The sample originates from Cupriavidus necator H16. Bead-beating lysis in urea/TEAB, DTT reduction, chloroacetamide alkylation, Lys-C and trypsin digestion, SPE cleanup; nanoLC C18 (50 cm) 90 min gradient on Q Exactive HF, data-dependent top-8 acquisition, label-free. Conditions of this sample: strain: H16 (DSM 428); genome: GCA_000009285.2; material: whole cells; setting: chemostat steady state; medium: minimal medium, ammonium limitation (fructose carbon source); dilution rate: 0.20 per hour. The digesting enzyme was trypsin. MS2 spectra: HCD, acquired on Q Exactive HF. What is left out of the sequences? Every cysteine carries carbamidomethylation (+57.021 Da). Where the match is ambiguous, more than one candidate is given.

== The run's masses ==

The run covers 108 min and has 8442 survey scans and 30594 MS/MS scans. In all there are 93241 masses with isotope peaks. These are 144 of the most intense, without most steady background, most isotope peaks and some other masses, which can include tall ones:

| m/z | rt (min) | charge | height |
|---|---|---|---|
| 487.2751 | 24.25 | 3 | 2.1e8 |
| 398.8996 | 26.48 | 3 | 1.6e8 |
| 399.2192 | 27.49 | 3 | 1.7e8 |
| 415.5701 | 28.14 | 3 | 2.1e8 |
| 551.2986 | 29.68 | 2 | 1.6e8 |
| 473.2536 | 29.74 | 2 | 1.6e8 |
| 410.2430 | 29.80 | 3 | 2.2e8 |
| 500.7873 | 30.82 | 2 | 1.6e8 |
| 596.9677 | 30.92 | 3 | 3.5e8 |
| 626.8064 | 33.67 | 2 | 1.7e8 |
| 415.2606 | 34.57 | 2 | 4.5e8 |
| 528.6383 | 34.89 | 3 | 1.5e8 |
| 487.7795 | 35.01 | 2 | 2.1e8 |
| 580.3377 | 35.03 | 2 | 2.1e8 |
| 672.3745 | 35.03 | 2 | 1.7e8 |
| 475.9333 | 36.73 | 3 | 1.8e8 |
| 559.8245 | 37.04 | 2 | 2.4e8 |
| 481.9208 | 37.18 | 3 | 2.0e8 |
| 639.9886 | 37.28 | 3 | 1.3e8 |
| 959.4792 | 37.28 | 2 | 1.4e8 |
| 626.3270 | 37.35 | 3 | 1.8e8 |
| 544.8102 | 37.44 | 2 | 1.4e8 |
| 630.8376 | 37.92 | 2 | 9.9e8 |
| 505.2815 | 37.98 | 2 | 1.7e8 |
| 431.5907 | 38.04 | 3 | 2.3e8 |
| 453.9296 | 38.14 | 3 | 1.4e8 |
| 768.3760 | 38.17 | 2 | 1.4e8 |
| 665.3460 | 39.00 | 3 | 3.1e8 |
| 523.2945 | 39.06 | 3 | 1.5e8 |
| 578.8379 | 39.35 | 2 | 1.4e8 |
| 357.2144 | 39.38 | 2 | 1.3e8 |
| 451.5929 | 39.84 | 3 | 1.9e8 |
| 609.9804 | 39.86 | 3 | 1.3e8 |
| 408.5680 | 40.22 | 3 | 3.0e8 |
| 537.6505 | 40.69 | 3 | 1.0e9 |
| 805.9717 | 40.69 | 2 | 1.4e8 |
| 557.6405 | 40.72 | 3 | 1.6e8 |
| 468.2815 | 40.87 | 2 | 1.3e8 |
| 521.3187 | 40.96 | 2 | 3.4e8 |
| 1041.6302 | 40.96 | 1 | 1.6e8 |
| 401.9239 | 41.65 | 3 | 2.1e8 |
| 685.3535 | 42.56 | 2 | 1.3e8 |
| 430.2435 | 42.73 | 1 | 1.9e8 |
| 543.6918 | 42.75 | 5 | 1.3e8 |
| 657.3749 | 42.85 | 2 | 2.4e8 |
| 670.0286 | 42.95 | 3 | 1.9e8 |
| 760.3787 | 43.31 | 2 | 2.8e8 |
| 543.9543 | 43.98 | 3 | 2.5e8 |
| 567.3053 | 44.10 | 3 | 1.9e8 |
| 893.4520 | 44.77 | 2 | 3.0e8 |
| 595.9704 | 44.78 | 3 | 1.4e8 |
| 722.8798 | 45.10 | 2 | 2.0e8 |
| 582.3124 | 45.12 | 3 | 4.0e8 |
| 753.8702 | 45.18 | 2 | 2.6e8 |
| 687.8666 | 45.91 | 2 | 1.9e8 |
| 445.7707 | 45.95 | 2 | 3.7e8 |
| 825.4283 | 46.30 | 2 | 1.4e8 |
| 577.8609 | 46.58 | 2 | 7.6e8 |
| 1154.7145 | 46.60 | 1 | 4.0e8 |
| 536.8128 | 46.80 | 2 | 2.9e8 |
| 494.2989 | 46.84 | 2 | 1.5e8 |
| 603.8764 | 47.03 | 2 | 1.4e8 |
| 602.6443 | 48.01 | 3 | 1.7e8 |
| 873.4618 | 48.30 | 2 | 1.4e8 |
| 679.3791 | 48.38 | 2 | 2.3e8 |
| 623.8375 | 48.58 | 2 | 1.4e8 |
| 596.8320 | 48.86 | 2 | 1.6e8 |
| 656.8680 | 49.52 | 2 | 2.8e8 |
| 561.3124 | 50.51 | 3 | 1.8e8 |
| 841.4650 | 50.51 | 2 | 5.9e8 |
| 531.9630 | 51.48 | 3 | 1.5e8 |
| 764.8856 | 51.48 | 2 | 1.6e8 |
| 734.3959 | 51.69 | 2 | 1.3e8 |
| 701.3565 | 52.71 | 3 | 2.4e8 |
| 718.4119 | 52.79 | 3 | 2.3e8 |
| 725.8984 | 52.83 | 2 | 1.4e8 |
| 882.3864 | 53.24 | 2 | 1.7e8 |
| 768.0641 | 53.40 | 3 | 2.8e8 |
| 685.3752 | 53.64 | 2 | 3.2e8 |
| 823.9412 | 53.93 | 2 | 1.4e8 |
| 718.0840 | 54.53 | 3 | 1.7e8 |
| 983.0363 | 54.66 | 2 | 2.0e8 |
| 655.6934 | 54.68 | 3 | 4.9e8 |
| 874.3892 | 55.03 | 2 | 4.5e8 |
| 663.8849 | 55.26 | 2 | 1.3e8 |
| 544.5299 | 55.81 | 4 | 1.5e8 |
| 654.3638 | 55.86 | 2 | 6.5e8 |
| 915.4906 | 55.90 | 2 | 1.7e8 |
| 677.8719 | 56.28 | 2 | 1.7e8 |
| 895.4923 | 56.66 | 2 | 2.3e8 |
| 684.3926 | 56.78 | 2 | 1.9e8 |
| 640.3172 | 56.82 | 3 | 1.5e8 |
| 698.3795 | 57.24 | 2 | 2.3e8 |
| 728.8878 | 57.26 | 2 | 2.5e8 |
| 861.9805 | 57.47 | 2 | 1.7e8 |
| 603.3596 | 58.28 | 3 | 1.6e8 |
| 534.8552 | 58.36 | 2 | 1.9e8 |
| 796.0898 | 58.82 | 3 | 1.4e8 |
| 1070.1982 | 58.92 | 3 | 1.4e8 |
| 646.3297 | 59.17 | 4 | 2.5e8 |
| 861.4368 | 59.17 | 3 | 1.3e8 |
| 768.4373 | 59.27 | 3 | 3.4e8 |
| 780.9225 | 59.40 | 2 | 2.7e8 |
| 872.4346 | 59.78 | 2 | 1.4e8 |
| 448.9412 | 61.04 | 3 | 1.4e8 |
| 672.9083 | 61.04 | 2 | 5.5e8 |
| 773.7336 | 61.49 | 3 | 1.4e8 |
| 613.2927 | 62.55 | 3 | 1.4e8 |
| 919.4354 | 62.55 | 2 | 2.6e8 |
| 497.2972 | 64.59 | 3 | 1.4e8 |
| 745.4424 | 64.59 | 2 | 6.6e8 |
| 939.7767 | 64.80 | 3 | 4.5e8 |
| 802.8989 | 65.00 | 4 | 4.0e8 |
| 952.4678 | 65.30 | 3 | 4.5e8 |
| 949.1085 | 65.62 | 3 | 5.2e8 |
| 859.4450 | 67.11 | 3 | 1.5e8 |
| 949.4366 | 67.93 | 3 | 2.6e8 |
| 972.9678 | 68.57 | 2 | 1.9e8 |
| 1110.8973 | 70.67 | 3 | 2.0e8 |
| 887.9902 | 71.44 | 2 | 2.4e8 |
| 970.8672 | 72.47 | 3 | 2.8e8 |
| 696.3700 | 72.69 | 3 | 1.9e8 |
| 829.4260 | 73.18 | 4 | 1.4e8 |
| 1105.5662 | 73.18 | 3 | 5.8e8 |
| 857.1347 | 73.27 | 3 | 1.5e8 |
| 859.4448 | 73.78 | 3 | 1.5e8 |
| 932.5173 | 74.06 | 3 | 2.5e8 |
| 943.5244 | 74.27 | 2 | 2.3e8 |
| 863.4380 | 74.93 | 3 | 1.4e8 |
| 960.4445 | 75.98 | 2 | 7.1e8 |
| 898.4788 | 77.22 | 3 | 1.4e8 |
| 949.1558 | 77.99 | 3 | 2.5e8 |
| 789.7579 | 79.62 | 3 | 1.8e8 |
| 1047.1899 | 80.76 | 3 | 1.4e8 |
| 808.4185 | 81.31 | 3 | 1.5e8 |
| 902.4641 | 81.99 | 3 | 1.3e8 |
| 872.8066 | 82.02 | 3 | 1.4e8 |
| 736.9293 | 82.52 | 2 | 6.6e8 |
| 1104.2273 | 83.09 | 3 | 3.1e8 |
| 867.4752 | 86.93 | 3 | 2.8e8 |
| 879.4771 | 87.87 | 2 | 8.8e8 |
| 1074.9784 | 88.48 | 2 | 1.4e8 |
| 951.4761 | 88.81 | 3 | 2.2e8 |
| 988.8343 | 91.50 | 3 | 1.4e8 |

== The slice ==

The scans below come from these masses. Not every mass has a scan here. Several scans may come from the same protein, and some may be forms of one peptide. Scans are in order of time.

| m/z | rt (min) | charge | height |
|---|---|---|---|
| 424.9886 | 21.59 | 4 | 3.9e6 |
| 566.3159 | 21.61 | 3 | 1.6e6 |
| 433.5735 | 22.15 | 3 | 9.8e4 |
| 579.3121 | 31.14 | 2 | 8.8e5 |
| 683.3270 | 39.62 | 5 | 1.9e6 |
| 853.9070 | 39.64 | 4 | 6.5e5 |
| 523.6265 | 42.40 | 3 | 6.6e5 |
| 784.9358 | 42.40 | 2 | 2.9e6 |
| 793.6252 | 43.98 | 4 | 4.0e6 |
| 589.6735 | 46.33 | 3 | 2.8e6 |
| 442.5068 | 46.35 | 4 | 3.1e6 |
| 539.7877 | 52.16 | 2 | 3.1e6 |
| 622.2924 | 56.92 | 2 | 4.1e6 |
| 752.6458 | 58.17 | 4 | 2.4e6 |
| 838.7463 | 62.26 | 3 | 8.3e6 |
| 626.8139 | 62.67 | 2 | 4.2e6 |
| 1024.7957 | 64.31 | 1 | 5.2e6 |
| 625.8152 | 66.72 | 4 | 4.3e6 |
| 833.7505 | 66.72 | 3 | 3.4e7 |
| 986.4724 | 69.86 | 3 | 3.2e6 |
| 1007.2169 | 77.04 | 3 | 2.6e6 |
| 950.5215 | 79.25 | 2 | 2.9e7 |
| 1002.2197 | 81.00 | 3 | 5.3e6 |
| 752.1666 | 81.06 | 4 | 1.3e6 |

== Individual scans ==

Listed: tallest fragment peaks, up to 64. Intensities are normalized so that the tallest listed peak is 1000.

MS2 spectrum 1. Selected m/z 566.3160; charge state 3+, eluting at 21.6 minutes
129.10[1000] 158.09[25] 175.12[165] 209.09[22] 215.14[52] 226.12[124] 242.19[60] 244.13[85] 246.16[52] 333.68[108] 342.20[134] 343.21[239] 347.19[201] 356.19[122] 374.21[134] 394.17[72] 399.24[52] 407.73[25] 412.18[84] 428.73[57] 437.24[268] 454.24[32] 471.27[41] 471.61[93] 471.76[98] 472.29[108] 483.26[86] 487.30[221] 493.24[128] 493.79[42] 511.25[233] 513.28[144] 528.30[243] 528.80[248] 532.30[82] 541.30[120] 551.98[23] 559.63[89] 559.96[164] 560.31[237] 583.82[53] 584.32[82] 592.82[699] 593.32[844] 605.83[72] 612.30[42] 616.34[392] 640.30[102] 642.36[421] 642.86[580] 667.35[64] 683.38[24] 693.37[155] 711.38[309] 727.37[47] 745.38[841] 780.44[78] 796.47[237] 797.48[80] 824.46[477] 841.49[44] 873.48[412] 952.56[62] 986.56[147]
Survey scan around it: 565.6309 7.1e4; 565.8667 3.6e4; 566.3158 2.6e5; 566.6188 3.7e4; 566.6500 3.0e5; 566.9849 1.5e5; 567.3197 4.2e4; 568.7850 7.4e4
Identified fragments: 158.09 y1-NH3, 175.12 y1, 215.14 a2, 242.19 int(IK), 246.16 y2, 347.19 b6-H2O 2+, 356.19 b6 2+, 374.21 y3, 399.24 b3, 428.73 y7-NH3 2+, 437.24 y7 2+, 487.30 y4, 493.79 y8 2+, 513.28 b4, 532.30 b9-H2O 2+, 541.30 b9 2+, 560.31 prec-H2O 3+, 584.32 y10-NH3 2+, 605.83 b10 2+, 616.34 y5, 683.38 a6, 693.37 b6-H2O, 711.38 b6, 727.37 y6-H2O, 745.38 y6, 796.47 a7, 824.46 b7, 873.48 y7, 952.56 b8, 986.56 y8
Matches:
1. LERNPTIKEEIQAR 0.99

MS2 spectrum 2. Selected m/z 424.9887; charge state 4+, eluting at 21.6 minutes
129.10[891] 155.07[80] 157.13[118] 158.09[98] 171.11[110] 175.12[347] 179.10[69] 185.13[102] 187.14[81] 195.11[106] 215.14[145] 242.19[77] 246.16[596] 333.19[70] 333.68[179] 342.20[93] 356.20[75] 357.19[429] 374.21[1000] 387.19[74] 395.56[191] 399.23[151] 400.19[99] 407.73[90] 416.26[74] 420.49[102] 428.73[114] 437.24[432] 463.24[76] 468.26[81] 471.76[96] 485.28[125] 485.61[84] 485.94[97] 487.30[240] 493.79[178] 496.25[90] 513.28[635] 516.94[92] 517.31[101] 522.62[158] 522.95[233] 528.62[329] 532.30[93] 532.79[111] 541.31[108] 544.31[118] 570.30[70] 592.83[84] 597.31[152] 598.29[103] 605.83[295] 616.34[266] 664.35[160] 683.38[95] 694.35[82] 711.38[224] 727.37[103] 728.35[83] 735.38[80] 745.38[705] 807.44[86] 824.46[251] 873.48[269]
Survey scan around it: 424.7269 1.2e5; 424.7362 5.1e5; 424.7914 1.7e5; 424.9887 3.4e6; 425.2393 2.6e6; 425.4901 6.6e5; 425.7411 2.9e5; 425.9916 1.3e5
Same neutral mass as scan 1, at another charge and at about the same time. The peaks in common include that scan's y2, y3, y4, y5, y6, y7, y7 2+ and y8 2+.
Identified fragments: 158.09 y1-NH3, 175.12 y1, 179.10 y3-NH3 2+, 215.14 a2, 242.19 int(IK), 246.16 y2, 356.20 y3-H2O, 357.19 y3-NH3, 374.21 y3, 387.19 int(KEE), 395.56 y10 3+, 399.23 b3, 400.19 int(ERN), 420.49 prec-H2O 4+, 428.73 y7-NH3 2+, 437.24 y7 2+, 485.28 a4, 485.61 y12 3+, 485.94 y12 3+ M+1, 487.30 y4, 493.79 y8 2+, 496.25 b4-NH3, 513.28 b4, 528.62 y13 3+, 532.30 b9-H2O 2+, 532.79 b9-NH3 2+, 541.31 b9 2+, 544.31 y9 2+, 592.83 y10 2+, 597.31 b10-NH3 2+, 605.83 b10 2+, 616.34 y5, 683.38 a6, 694.35 b6-NH3, 711.38 b6, 727.37 y6-H2O, 728.35 y6-NH3, 745.38 y6, 807.44 b7-NH3, 824.46 b7, 873.48 y7
Matches:
1. LERNPTIKEEIQAR 0.99

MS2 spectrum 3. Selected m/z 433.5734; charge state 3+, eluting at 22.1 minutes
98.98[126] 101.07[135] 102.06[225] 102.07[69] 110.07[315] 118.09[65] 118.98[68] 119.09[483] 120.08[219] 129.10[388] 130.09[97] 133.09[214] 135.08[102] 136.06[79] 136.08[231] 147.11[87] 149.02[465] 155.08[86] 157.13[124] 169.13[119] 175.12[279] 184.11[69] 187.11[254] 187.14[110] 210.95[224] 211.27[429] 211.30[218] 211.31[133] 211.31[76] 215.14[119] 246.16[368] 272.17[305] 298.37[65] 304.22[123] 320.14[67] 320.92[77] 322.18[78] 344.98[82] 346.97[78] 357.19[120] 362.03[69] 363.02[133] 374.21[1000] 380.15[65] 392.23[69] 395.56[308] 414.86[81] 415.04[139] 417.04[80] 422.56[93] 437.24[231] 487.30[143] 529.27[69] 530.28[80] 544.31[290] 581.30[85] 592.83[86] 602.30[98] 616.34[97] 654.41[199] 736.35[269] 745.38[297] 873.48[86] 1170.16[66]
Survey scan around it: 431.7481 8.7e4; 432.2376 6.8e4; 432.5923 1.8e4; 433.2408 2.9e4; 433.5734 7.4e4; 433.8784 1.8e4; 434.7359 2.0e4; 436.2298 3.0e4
Compared with scan 2, the neutral mass is about 398.23 Da lighter. The peaks in common include scan 2's y4, y5, y6, y7, y7 2+, y9 2+, y10 2+ and y10 3+.
Identified fragments: 101.07 Imm-Q, 102.06 Imm-E, 175.12 y1, 184.11 a2, 246.16 y2, 357.19 y3-NH3, 374.21 y3, 395.56 y10 3+, 437.24 y7 2+, 487.30 y4, 544.31 y9 2+, 592.83 y10 2+, 616.34 y5, 745.38 y6, 873.48 y7
Matches:
1. NPTIKEEIQAR 0.99

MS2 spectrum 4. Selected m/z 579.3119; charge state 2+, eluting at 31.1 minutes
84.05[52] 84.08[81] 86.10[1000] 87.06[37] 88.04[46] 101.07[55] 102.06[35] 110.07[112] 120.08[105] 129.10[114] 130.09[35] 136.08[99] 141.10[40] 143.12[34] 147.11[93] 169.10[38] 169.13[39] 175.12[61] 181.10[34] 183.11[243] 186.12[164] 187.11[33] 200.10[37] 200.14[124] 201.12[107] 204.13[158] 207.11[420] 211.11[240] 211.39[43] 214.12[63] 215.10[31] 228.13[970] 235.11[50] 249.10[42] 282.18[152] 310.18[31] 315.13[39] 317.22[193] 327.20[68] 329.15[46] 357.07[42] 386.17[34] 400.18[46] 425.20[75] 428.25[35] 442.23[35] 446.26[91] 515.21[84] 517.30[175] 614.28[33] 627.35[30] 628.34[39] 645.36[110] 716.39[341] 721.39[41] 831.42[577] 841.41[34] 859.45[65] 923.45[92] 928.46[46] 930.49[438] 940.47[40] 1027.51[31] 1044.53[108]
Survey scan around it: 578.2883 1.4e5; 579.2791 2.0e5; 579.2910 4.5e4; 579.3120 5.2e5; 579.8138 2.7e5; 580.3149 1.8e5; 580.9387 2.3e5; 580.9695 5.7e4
Identified fragments: 84.05 Imm-E-H2O, 84.08 Imm-K-NH3, 86.10 Imm-L/I, 87.06 Imm-N, 88.04 Imm-D, 101.07 Imm-Q, 102.06 Imm-E, 129.10 y1-H2O, 130.09 y1-NH3, 147.11 y1, 186.12 y2-H2O, 187.11 y2-NH3, 200.10 int(AQ), 200.14 a2, 204.13 y2, 211.11 b2-NH3, 214.12 int(NV), 215.10 int(VD), 228.13 b2, 310.18 b3-NH3, 315.13 int(DAQ), 317.22 y3, 327.20 b3, 329.15 int(NVD), 386.17 int(DAQA), 400.18 int(NVDA), 425.20 b4-NH3, 428.25 y4-H2O, 442.23 b4, 446.26 y4, 517.30 y5, 627.35 y6-H2O, 645.36 y6, 716.39 y7, 831.42 y8, 930.49 y9, 1027.51 y10-NH3, 1044.53 y10
Matches:
1. LNVDAQAELGK 0.99

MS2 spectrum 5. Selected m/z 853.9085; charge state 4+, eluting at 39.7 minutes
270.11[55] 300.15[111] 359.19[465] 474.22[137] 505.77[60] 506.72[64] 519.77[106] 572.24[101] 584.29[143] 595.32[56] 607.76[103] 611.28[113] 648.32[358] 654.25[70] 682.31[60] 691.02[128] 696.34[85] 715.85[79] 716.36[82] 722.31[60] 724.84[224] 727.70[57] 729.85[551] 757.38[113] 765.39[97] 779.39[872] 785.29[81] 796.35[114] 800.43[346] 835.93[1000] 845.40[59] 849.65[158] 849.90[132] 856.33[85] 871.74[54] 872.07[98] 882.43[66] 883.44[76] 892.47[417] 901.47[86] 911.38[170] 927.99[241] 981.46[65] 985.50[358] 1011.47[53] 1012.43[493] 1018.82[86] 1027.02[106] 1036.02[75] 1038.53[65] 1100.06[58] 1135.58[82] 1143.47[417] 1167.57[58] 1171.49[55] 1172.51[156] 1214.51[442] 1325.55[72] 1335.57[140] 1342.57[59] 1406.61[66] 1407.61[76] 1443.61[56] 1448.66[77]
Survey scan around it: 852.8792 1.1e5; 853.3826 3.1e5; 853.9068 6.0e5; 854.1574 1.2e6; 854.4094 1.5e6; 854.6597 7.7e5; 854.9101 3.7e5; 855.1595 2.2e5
Identified fragments: 300.15 int(LAD), 359.19 y3, 474.22 y4, 506.72 y9 2+, 519.77 b9 2+, 572.24 y10 2+, 584.29 b10 2+, 595.32 b15 3+, 607.76 y11 2+, 611.28 y5, 648.32 b11 2+, 682.31 y6, 691.02 b18 3+, 722.31 y13 2+, 729.85 b12 2+, 757.38 b20 3+, 779.39 b13 2+, 796.35 y7, 800.43 b7, 835.93 b14 2+, 849.65 prec-NH3 4+, 849.90 prec-NH3 4+ M+1, 871.74 y23 3+, 872.07 y23 3+ M+1, 892.47 b15 2+, 901.47 b8, 911.38 y8, 927.99 b16 2+, 985.50 b17 2+, 1012.43 y9, 1018.82 b27 3+, 1027.02 b18-H2O 2+, 1036.02 b18 2+, 1038.53 b9, 1100.06 b19 2+, 1135.58 b20 2+, 1143.47 y10, 1167.57 b10, 1214.51 y11, 1325.55 y12-NH3, 1342.57 y12, 1443.61 y13
Matches:
1. SRVTLQDTHEQYVLLADTQAMTDNAHDPDK 0.99

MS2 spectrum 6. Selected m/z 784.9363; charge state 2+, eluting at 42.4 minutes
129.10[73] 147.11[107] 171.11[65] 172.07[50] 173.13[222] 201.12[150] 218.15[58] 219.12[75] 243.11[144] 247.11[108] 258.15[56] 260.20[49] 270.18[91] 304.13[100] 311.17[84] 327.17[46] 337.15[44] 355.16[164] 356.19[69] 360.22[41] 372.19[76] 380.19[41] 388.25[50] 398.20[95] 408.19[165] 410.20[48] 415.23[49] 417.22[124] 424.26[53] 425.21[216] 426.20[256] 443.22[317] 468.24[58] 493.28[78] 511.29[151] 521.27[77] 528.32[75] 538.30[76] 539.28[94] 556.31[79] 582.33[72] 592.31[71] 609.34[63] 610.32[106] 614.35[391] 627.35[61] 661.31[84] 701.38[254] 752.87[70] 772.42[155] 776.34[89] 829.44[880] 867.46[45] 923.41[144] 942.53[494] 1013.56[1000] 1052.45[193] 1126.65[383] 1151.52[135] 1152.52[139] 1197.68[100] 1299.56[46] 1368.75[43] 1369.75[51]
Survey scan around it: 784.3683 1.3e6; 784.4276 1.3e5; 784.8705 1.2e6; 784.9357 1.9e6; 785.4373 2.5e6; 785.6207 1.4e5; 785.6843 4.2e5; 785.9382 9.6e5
Identified fragments: 129.10 y1-H2O, 147.11 y1, 172.07 int(GN), 173.13 a2, 201.12 b2, 243.11 int(GNA), 258.15 b3, 260.20 y2, 355.16 b4-NH3, 356.19 int(LGNA), 372.19 b4, 388.25 y3, 415.23 a5, 425.21 b5-H2O, 426.20 b5-NH3, 443.22 b5, 468.24 int(PEQI), 528.32 a6, 538.30 b6-H2O, 539.28 b6-NH3, 556.31 b6, 609.34 b7-H2O, 610.32 b7-NH3, 614.35 y5, 627.35 b7, 701.38 y6, 772.42 y7, 829.44 y8, 942.53 y9, 1013.56 y10, 1126.65 y11, 1197.68 y12, 1368.75 y14, 1369.75 y14 M+1
Matches:
1. SLGNAIALGASPEQIK 0.99
Likely co-fragmented peptide: IGVM[Oxidation]VEFDGDEAAAK, charge 2, m/z 784.37; its peaks: 171.11 b2, 218.15 y2, 270.18 b3, 360.22 y4, 417.22 b4, 661.31 y7, 776.34 y8, 923.41 y9, 1052.45 y10, 1151.52 y11

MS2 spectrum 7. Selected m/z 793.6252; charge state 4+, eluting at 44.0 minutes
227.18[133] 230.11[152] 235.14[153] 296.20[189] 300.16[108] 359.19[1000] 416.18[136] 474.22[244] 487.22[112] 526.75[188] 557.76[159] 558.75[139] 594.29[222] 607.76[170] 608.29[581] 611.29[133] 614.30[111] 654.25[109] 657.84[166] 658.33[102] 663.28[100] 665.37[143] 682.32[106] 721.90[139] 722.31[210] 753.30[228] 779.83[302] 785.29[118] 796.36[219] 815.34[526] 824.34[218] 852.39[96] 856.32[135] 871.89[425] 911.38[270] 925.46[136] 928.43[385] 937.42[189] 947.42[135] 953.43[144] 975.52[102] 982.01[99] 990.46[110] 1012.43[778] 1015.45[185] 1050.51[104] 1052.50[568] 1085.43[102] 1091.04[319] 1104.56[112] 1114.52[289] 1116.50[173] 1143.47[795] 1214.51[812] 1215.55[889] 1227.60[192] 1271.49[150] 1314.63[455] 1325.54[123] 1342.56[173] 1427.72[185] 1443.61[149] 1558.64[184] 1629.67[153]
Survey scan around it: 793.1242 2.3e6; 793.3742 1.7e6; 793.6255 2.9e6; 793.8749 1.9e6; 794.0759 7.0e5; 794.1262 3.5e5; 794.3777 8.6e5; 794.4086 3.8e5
Identified fragments: 227.18 int(LL), 230.11 int(TQ), 296.20 b3-H2O, 300.16 int(LAD), 359.19 y3, 416.18 int(ADTQ), 474.22 y4, 526.75 b9 2+, 607.76 y11 2+, 608.29 b10 2+, 663.28 y12-NH3 2+, 682.32 y6, 722.31 y13 2+, 779.83 y14 2+, 796.36 y7, 815.34 y15 2+, 871.89 y16 2+, 911.38 y8, 928.43 y17 2+, 990.46 y26 3+, 1012.43 y9, 1052.50 b9, 1114.52 y20-H2O 2+, 1143.47 y10, 1214.51 y11, 1314.63 b11, 1325.54 y12-NH3, 1342.56 y12, 1427.72 b12, 1443.61 y13, 1558.64 y14, 1629.67 y15
Matches:
1. VTLQDTHEQYVLLADTQAMTDNAHDPDK selected as M+2 0.99

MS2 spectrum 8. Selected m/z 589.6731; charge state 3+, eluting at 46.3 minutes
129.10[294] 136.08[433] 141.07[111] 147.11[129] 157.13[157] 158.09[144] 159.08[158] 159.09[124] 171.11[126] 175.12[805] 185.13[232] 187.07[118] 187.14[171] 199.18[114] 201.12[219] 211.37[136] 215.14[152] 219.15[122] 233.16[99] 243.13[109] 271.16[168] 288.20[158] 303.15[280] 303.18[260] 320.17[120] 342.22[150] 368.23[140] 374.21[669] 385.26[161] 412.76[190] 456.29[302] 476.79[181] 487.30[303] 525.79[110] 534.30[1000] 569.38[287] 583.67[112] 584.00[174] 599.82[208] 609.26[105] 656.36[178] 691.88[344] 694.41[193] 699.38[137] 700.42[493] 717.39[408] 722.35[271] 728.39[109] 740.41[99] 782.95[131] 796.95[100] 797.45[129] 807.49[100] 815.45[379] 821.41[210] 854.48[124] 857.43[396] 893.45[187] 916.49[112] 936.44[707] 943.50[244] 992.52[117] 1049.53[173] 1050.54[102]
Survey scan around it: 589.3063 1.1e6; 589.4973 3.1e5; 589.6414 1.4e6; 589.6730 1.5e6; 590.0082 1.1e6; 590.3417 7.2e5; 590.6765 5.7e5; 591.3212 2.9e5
Identified fragments: 157.13 int(LA-CO), 158.09 y1-NH3, 159.08 int(EG-CO), 171.11 int(GI), 175.12 y1, 185.13 int(LA), 187.07 int(EG), 271.16 b4 2+, 288.20 y2, 368.23 y3-NH3, 385.26 y3, 412.76 b7 2+, 456.29 y4, 476.79 b8 2+, 525.79 b9-NH3 2+, 534.30 b9 2+, 569.38 y5, 583.67 prec-H2O 3+, 584.00 prec-NH3 3+, 599.82 b10 2+, 656.36 b11 2+, 691.88 b12 2+, 694.41 b6-NH3, 700.42 y6, 740.41 b13 2+, 796.95 b14 2+, 797.45 b14 2+ M+1, 807.49 b7-NH3, 815.45 y7, 943.50 y8
Matches:
1. RRVEGILQDMLAPIR 0.95

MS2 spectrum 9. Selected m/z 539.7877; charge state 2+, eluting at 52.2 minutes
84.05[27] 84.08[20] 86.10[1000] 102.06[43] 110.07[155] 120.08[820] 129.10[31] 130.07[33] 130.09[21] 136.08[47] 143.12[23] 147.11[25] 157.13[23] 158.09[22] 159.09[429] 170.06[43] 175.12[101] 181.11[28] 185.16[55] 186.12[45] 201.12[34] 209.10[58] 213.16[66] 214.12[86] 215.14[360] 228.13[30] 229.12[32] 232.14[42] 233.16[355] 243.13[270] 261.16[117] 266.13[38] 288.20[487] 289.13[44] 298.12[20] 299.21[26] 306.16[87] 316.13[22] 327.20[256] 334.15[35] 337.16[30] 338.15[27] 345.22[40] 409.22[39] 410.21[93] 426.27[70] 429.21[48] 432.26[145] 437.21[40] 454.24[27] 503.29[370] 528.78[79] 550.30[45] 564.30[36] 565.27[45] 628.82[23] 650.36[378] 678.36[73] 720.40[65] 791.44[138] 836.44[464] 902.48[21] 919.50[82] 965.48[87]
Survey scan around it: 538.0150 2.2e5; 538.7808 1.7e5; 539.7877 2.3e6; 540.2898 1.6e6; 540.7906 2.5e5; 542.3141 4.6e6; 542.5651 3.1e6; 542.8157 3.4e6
Identified fragments: 84.05 Imm-E-H2O, 86.10 Imm-L/I, 102.06 Imm-E, 120.08 Imm-F, 158.09 y1-NH3, 159.09 Imm-W, 175.12 y1, 201.12 int(SL), 215.14 a2, 232.14 y2, 243.13 b2, 298.12 int(EW-H2O), 306.16 int(WF-CO), 316.13 int(EW), 334.15 int(WF), 345.22 y3, 410.21 y7-NH3 2+, 429.21 b3, 432.26 y4, 503.29 y5, 650.36 y6, 836.44 y7, 965.48 y8
Matches:
1. IEWFASLGR 0.99

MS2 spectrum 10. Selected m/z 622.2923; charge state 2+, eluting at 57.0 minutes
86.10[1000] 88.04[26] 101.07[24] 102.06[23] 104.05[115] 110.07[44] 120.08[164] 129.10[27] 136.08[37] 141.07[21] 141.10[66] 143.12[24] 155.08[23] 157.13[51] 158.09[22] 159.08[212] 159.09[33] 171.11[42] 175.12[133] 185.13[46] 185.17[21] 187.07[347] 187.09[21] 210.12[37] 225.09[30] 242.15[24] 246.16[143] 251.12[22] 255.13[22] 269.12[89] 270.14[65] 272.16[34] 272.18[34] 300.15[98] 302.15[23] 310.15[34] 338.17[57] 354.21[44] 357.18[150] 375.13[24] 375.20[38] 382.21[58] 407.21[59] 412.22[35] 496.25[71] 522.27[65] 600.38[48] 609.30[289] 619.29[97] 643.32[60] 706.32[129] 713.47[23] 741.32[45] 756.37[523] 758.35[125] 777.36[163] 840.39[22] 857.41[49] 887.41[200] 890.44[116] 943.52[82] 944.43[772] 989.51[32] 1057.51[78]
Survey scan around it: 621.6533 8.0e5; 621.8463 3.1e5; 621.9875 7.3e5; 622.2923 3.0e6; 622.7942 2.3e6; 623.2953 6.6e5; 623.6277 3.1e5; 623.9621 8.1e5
Identified fragments: 86.10 Imm-L/I, 88.04 a1, 102.06 Imm-E, 104.05 Imm-M, 120.08 Imm-F, 143.12 int(LG-CO), 157.13 int(AL-CO), 158.09 y1-NH3, 159.08 a2, 171.11 int(LG), 175.12 y1, 185.13 int(AL), 187.07 b2, 242.15 int(ALG), 246.16 y2, 272.16 a3, 300.15 b3, 302.15 int(LGM), 357.18 b4, 375.20 y3, 522.27 y4, 609.30 y5, 756.37 y6, 887.41 y7, 944.43 y8, 1057.51 y9
Matches:
1. DALGMFSFEAR 0.99

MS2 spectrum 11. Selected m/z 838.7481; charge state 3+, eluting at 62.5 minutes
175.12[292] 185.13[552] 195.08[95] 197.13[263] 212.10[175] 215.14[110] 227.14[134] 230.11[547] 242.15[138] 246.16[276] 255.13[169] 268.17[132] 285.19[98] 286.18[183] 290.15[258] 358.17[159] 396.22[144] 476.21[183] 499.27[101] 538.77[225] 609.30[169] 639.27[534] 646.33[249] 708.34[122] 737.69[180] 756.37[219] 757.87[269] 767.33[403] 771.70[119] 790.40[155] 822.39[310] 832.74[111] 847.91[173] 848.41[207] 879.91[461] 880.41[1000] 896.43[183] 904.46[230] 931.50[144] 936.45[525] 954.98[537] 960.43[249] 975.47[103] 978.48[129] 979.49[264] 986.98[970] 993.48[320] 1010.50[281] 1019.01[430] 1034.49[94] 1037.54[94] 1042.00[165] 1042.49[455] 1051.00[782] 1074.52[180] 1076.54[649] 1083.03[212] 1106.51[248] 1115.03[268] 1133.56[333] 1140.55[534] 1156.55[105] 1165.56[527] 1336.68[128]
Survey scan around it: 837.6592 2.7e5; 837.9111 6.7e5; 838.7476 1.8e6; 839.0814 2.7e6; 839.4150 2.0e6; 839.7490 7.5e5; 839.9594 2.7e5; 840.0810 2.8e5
Compared with scan 10, this peptide measures about 1270.65 Da heavier. The peaks in common include scan 10's y1, y2, y5 and y6.
Identified fragments: 175.12 y1, 185.13 b2, 197.13 int(LT-H2O), 212.10 int(TQ-H2O), 215.14 int(LT), 230.11 int(TQ), 242.15 int(ALG), 246.16 y2, 268.17 b3-H2O, 286.18 b3, 358.17 y3-NH3, 396.22 b4-H2O, 609.30 y5, 708.34 y12 2+, 756.37 y6, 757.87 y13 2+, 790.40 y14-CH4SO 2+, 822.39 y14 2+, 832.74 prec-H2O 3+, 847.91 y15-CH4SO 2+, 848.41 y15-CH4SO 2+ M+1, 879.91 y15 2+, 896.43 y8-CH4SO, 904.46 y16-CH4SO 2+, 936.45 y16 2+, 954.98 y17-CH4SO 2+, 960.43 y8, 986.98 y17 2+, 1019.01 y18-CH4SO 2+, 1042.00 y18-H2O 2+, 1042.49 y18-NH3 2+, 1051.00 y18 2+, 1083.03 y19-CH4SO 2+, 1106.51 y19-NH3 2+, 1115.03 y19 2+, 1133.56 y20-CH4SO 2+, 1156.55 y20-H2O 2+, 1165.56 y20 2+
Matches:
1. ALTQQTLDEVRDALGM[Oxidation]FSFEAR 0.99

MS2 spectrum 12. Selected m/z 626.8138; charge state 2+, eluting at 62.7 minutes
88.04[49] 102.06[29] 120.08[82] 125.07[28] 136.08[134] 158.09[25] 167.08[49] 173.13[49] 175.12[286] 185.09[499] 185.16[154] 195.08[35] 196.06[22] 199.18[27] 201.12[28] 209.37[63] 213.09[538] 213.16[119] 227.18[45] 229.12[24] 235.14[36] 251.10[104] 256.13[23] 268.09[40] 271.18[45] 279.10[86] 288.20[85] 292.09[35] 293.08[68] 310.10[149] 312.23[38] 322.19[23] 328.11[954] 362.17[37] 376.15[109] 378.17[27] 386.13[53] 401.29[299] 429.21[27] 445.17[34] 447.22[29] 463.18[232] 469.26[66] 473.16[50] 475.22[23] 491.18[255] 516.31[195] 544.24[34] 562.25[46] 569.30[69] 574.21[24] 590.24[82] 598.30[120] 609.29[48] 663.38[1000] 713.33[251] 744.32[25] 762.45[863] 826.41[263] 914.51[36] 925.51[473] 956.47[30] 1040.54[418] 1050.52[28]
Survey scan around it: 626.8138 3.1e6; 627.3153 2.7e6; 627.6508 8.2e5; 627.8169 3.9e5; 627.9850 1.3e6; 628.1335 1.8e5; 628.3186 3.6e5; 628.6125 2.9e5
Identified fragments: 88.04 a1, 120.08 Imm-F, 136.08 Imm-Y, 158.09 y1-NH3, 175.12 y1, 185.09 a2, 195.08 b2-H2O, 199.18 int(IL-CO), 201.12 int(DI-CO), 213.09 b2, 227.18 int(IL), 229.12 int(DI), 251.10 int(DY-CO), 271.18 y2-NH3, 279.10 int(DY), 288.20 y2, 310.10 b3-H2O, 328.11 b3, 362.17 int(VFD), 376.15 int(PDY), 378.17 int(DYV), 401.29 y3, 463.18 a4, 473.16 b4-H2O, 475.22 int(PDYV), 491.18 b4, 516.31 y4, 562.25 a5, 569.30 y9 2+, 590.24 b5, 663.38 y5, 762.45 y6, 925.51 y7, 1040.54 y8
Matches:
1. DPDYVFDILR 0.99

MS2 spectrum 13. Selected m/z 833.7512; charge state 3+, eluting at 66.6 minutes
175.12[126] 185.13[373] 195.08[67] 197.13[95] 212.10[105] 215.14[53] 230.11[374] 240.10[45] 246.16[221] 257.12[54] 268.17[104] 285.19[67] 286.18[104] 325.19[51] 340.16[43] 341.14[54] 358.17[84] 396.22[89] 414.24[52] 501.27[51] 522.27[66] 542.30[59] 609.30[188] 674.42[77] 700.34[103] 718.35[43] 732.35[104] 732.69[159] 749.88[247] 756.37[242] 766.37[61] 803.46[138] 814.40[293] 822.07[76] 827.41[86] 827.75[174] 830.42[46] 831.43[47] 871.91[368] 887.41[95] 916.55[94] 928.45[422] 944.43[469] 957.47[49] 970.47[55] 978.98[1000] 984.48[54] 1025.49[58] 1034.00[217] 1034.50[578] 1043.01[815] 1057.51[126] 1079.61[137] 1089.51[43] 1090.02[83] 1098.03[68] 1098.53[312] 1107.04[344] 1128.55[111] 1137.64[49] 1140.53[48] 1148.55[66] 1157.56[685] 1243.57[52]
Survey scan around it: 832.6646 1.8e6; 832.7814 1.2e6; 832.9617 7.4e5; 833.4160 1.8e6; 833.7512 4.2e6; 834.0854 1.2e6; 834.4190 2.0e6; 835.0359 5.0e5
Identified fragments: 175.12 y1, 185.13 b2, 197.13 int(LT-H2O), 212.10 int(TQ-H2O), 215.14 int(LT), 230.11 int(TQ), 246.16 y2, 257.12 int(QQ), 268.17 b3-H2O, 286.18 b3, 358.17 y3-NH3, 396.22 b4-H2O, 414.24 b4, 522.27 y4, 542.30 b5, 609.30 y5, 700.34 y12 2+, 749.88 y13 2+, 756.37 y6, 814.40 y14 2+, 827.41 prec-H2O 3+, 827.75 prec-NH3 3+, 871.91 y15 2+, 887.41 y7, 928.45 y16 2+, 944.43 y8, 978.98 y17 2+, 1034.00 y18-H2O 2+, 1034.50 y18-NH3 2+, 1043.01 y18 2+, 1057.51 y9, 1098.03 y19-H2O 2+, 1098.53 y19-NH3 2+, 1107.04 y19 2+, 1128.55 y10, 1148.55 y20-H2O 2+, 1157.56 y20 2+, 1243.57 y11
Matches:
1. ALTQQTLDEVRDALGMFSFEAR selected as M+1 0.99

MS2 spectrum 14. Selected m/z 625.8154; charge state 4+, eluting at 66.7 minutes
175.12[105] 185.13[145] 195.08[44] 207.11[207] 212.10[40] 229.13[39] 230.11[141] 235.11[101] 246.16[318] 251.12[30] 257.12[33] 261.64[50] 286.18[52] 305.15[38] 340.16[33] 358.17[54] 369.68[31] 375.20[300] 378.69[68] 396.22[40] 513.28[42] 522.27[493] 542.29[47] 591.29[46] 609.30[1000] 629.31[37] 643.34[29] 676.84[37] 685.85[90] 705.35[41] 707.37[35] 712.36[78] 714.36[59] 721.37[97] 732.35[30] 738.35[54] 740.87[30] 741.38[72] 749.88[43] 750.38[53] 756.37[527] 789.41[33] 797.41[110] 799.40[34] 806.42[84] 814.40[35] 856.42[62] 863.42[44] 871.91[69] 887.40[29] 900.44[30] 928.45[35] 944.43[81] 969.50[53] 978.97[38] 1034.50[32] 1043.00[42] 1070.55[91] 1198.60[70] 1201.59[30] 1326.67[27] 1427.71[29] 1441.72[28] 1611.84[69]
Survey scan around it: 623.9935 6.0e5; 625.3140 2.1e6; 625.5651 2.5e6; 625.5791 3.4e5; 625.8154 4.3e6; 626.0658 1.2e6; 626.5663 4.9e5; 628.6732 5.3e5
Identified fragments: 175.12 y1, 185.13 b2, 207.11 int(FS-CO), 212.10 int(TQ-H2O), 229.13 y2-NH3, 230.11 int(TQ), 235.11 int(FS), 246.16 y2, 257.12 int(QQ), 261.64 y4 2+, 286.18 b3, 305.15 y5 2+, 358.17 y3-NH3, 369.68 y6-H2O 2+, 375.20 y3, 378.69 y6 2+, 396.22 b4-H2O, 522.27 y4, 542.29 b5, 591.29 y5-H2O, 609.30 y5, 643.34 b6, 676.84 b12-H2O 2+, 685.85 b12 2+, 712.36 b13-H2O 2+, 721.37 b13 2+, 738.35 y19 3+, 740.87 y13-H2O 2+, 741.38 y13-H2O 2+ M+1, 749.88 y13 2+, 750.38 y13 2+ M+1, 756.37 y6, 797.41 b15-H2O 2+, 806.42 b15 2+, 814.40 y14 2+, 871.91 y15 2+, 887.40 y7, 928.45 y16 2+, 944.43 y8, 978.97 y17 2+, 1034.50 y18-NH3 2+, 1043.00 y18 2+, 1441.72 b13, 1611.84 b15
Matches:
1. ALTQQTLDEVRDALGMFSFEAR selected as M+2 0.99

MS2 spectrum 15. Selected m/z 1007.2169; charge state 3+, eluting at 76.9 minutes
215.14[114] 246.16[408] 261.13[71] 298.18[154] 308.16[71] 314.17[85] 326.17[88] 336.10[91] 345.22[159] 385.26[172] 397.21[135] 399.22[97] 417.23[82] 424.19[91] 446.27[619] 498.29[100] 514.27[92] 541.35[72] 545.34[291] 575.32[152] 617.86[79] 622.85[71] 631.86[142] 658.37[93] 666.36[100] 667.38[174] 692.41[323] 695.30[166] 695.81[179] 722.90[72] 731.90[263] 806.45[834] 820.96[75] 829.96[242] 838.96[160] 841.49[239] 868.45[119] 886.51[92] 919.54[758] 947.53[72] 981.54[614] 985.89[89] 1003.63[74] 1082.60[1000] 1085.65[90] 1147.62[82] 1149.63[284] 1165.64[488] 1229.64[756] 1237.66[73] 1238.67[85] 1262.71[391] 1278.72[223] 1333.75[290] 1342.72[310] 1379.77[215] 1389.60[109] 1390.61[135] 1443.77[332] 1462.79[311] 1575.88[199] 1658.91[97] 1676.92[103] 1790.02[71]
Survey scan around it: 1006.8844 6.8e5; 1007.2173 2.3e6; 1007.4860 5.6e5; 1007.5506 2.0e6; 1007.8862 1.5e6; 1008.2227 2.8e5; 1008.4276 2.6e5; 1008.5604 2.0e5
Identified fragments: 215.14 int(TI), 246.16 y2, 261.13 int(LM[Oxidation]), 298.18 b3-H2O, 314.17 int(LAE), 345.22 y3, 399.22 b4-H2O, 417.23 b4, 424.19 int(LM[Oxidation]Y), 446.27 y4, 498.29 b5-H2O, 545.34 y5, 575.32 b11 2+, 622.85 b12-H2O 2+, 631.86 b12 2+, 658.37 b13-H2O 2+, 667.38 b13 2+, 692.41 y6, 722.90 b14-H2O 2+, 731.90 b14 2+, 806.45 y7, 829.96 b16-H2O 2+, 838.96 b16 2+, 868.45 b8, 886.51 b17-H2O 2+, 919.54 y8, 981.54 b9, 1082.60 y9, 1149.63 b11, 1165.64 y10-CH4SO, 1229.64 y10, 1237.66 b22 2+, 1262.71 b12, 1278.72 y11-CH4SO, 1333.75 b13, 1342.72 y11, 1379.77 y12-CH4SO, 1443.77 y12, 1462.79 b14, 1575.88 b15, 1658.91 b16-H2O, 1676.92 b16, 1790.02 b17
Matches:
1. TTITVQSHLPALAELTLM[Oxidation]YLNFVTVAR selected as M+1 0.99

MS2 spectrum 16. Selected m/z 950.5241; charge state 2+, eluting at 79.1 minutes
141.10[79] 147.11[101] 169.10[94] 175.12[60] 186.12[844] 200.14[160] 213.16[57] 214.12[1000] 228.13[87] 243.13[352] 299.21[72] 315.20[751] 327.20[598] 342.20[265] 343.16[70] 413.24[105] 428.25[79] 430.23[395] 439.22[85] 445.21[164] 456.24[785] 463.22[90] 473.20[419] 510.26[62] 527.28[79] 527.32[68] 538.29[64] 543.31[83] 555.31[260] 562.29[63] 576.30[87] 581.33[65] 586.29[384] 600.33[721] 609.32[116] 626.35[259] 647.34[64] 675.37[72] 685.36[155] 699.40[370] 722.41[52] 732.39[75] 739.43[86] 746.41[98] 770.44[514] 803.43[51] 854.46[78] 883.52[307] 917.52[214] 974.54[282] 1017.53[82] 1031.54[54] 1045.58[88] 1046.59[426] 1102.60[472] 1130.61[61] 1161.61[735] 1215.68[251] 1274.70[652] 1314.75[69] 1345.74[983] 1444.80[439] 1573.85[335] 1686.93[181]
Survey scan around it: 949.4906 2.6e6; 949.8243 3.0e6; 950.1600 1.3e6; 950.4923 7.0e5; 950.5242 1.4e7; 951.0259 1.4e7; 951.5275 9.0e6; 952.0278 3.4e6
Identified fragments: 141.10 int(PA-CO), 147.11 y1, 169.10 int(PA), 186.12 a2, 200.14 y2-H2O, 213.16 int(VL), 214.12 b2, 228.13 int(AVG), 243.13 int(LE), 299.21 a3, 315.20 y3, 327.20 b3, 342.20 int(VLE), 413.24 int(LEVA), 428.25 a4, 430.23 y4, 439.22 b4-NH3, 456.24 b4, 463.22 int(ALDY), 527.32 a5, 538.29 b5-NH3, 543.31 y5, 555.31 b5, 600.33 y6, 609.32 b6-NH3, 626.35 b6, 699.40 y7, 722.41 b7-NH3, 739.43 b7, 770.44 y8, 854.46 b8, 883.52 y9, 1017.53 b9, 1046.59 y10, 1130.61 b10, 1161.61 y11, 1274.70 y12, 1345.74 y13, 1444.80 y14, 1573.85 y15, 1686.93 y16
Matches:
1. NVLEVALDYLAVGIDPAK 0.99

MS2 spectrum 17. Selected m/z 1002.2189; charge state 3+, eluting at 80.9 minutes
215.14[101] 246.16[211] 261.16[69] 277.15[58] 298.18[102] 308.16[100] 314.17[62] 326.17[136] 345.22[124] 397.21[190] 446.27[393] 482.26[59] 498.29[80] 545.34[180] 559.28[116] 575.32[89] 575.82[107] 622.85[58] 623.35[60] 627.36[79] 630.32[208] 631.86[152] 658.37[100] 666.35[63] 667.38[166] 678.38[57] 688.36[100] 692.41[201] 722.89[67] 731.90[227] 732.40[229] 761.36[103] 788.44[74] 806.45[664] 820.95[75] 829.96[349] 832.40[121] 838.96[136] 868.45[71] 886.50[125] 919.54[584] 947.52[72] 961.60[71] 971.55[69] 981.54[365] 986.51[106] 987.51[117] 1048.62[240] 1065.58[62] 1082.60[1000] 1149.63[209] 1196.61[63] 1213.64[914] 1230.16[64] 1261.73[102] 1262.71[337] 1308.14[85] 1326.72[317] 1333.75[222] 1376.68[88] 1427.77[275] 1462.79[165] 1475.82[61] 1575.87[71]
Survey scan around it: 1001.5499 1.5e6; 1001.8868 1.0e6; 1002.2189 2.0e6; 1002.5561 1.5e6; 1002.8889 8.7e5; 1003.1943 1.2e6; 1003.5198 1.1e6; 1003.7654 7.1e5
Identified fragments: 215.14 int(TI), 246.16 y2, 277.15 int(YL), 298.18 b3-H2O, 314.17 int(LAE), 345.22 y3, 446.27 y4, 482.26 b9-H2O 2+, 498.29 b5-H2O, 545.34 y5, 575.32 b11 2+, 575.82 b11 2+ M+1, 622.85 b12-H2O 2+, 623.35 b12-NH3 2+, 631.86 b12 2+, 658.37 b13-H2O 2+, 667.38 b13 2+, 692.41 y6, 722.89 b14-H2O 2+, 731.90 b14 2+, 732.40 b14 2+ M+1, 788.44 b15 2+, 806.45 y7, 829.96 b16-H2O 2+, 838.96 b16 2+, 868.45 b8, 886.50 b17-H2O 2+, 919.54 y8, 981.54 b9, 1065.58 y9-NH3, 1082.60 y9, 1149.63 b11, 1196.61 y10-NH3, 1213.64 y10, 1262.71 b12, 1326.72 y11, 1333.75 b13, 1427.77 y12, 1462.79 b14, 1575.87 b15
Matches:
1. TTITVQSHLPALAELTLMYLNFVTVAR selected as M+2 0.99

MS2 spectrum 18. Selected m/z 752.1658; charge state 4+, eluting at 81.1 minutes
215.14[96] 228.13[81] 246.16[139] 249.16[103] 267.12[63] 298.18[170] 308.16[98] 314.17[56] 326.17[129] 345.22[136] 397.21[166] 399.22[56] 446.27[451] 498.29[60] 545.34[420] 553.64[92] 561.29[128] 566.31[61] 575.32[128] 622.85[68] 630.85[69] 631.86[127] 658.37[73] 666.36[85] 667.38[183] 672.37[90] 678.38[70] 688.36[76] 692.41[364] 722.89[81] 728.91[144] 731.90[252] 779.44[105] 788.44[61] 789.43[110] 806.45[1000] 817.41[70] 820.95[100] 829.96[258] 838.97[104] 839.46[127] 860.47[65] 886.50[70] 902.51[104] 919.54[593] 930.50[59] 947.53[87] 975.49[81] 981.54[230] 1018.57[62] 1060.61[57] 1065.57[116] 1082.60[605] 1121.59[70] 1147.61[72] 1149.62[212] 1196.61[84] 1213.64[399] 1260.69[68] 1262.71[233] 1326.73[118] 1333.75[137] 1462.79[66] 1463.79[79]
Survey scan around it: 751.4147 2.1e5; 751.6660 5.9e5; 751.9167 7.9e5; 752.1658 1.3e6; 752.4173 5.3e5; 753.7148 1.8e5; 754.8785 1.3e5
Identified fragments: 215.14 int(TI), 228.13 int(VQ), 246.16 y2, 298.18 b3-H2O, 314.17 int(LAE), 345.22 y3, 399.22 b4-H2O, 446.27 y4, 498.29 b5-H2O, 545.34 y5, 566.31 b11-H2O 2+, 575.32 b11 2+, 622.85 b12-H2O 2+, 631.86 b12 2+, 658.37 b13-H2O 2+, 667.38 b13 2+, 692.41 y6, 722.89 b14-H2O 2+, 731.90 b14 2+, 779.44 b15-H2O 2+, 788.44 b15 2+, 789.43 y7-NH3, 806.45 y7, 829.96 b16-H2O 2+, 838.97 b16 2+, 839.46 b16 2+ M+1, 886.50 b17-H2O 2+, 902.51 y8-NH3, 919.54 y8, 981.54 b9, 1065.57 y9-NH3, 1082.60 y9, 1147.61 b21-NH3 2+, 1149.62 b11, 1196.61 y10-NH3, 1213.64 y10, 1262.71 b12, 1326.73 y11, 1333.75 b13, 1462.79 b14, 1463.79 b14 M+1
Matches:
1. TTITVQSHLPALAELTLMYLNFVTVAR selected as M+3 0.99

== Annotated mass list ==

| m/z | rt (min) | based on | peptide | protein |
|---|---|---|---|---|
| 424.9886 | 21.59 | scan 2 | LERNPTIKEEIQAR | trpS |
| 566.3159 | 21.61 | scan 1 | LERNPTIKEEIQAR | trpS |
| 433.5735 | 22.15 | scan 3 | NPTIKEEIQAR | trpS |
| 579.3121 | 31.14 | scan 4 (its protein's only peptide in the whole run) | LNVDAQAELGK | TRAP transporter substrate-binding protein (Q0KAD2) (rests on one peptide) |
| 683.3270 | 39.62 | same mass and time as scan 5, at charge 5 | SRVTLQDTHEQYVLLADTQAMTDNAHDPDK | trpS |
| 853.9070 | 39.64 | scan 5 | SRVTLQDTHEQYVLLADTQAMTDNAHDPDK | trpS |
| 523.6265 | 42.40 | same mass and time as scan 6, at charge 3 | SLGNAIALGASPEQIK | trpS |
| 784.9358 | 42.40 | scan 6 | SLGNAIALGASPEQIK | trpS |
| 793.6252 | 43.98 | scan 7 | VTLQDTHEQYVLLADTQAMTDNAHDPDK selected as M+2 | trpS |
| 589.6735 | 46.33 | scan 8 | RRVEGILQDMLAPIR | trpS |
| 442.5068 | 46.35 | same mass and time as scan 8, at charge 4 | RRVEGILQDMLAPIR | trpS |
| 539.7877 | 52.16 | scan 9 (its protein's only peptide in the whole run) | IEWFASLGR | Acyl-CoA thioesterase (Q0KC02) (rests on one peptide) |
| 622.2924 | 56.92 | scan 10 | DALGMFSFEAR | trpS |
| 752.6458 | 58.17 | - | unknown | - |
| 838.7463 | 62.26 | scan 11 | ALTQQTLDEVRDALGM[Oxidation]FSFEAR | trpS |
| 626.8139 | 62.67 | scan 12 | DPDYVFDILR | trpS |
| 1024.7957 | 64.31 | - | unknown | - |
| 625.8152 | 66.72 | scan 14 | ALTQQTLDEVRDALGMFSFEAR selected as M+2 | trpS |
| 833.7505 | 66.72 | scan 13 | ALTQQTLDEVRDALGMFSFEAR selected as M+1 | trpS |
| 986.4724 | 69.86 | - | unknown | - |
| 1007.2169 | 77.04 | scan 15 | TTITVQSHLPALAELTLM[Oxidation]YLNFVTVAR selected as M+1 | trpS |
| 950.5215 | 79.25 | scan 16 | NVLEVALDYLAVGIDPAK | trpS |
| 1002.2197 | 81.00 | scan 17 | TTITVQSHLPALAELTLMYLNFVTVAR selected as M+2 | trpS |
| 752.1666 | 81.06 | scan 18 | TTITVQSHLPALAELTLMYLNFVTVAR selected as M+3 | trpS |

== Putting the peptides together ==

- Scans 1, 2, 3, 5, 6, 7, 8, 10, 11, 12, 13, 14, 15, 16, 17 and 18: 11 peptides of Tryptophan--tRNA ligase (trpS, Q0KEA6). These scans cover residues 34-63, 67-125, 208-223, 282-296, 305-314 and 322-343 of its 344 residues.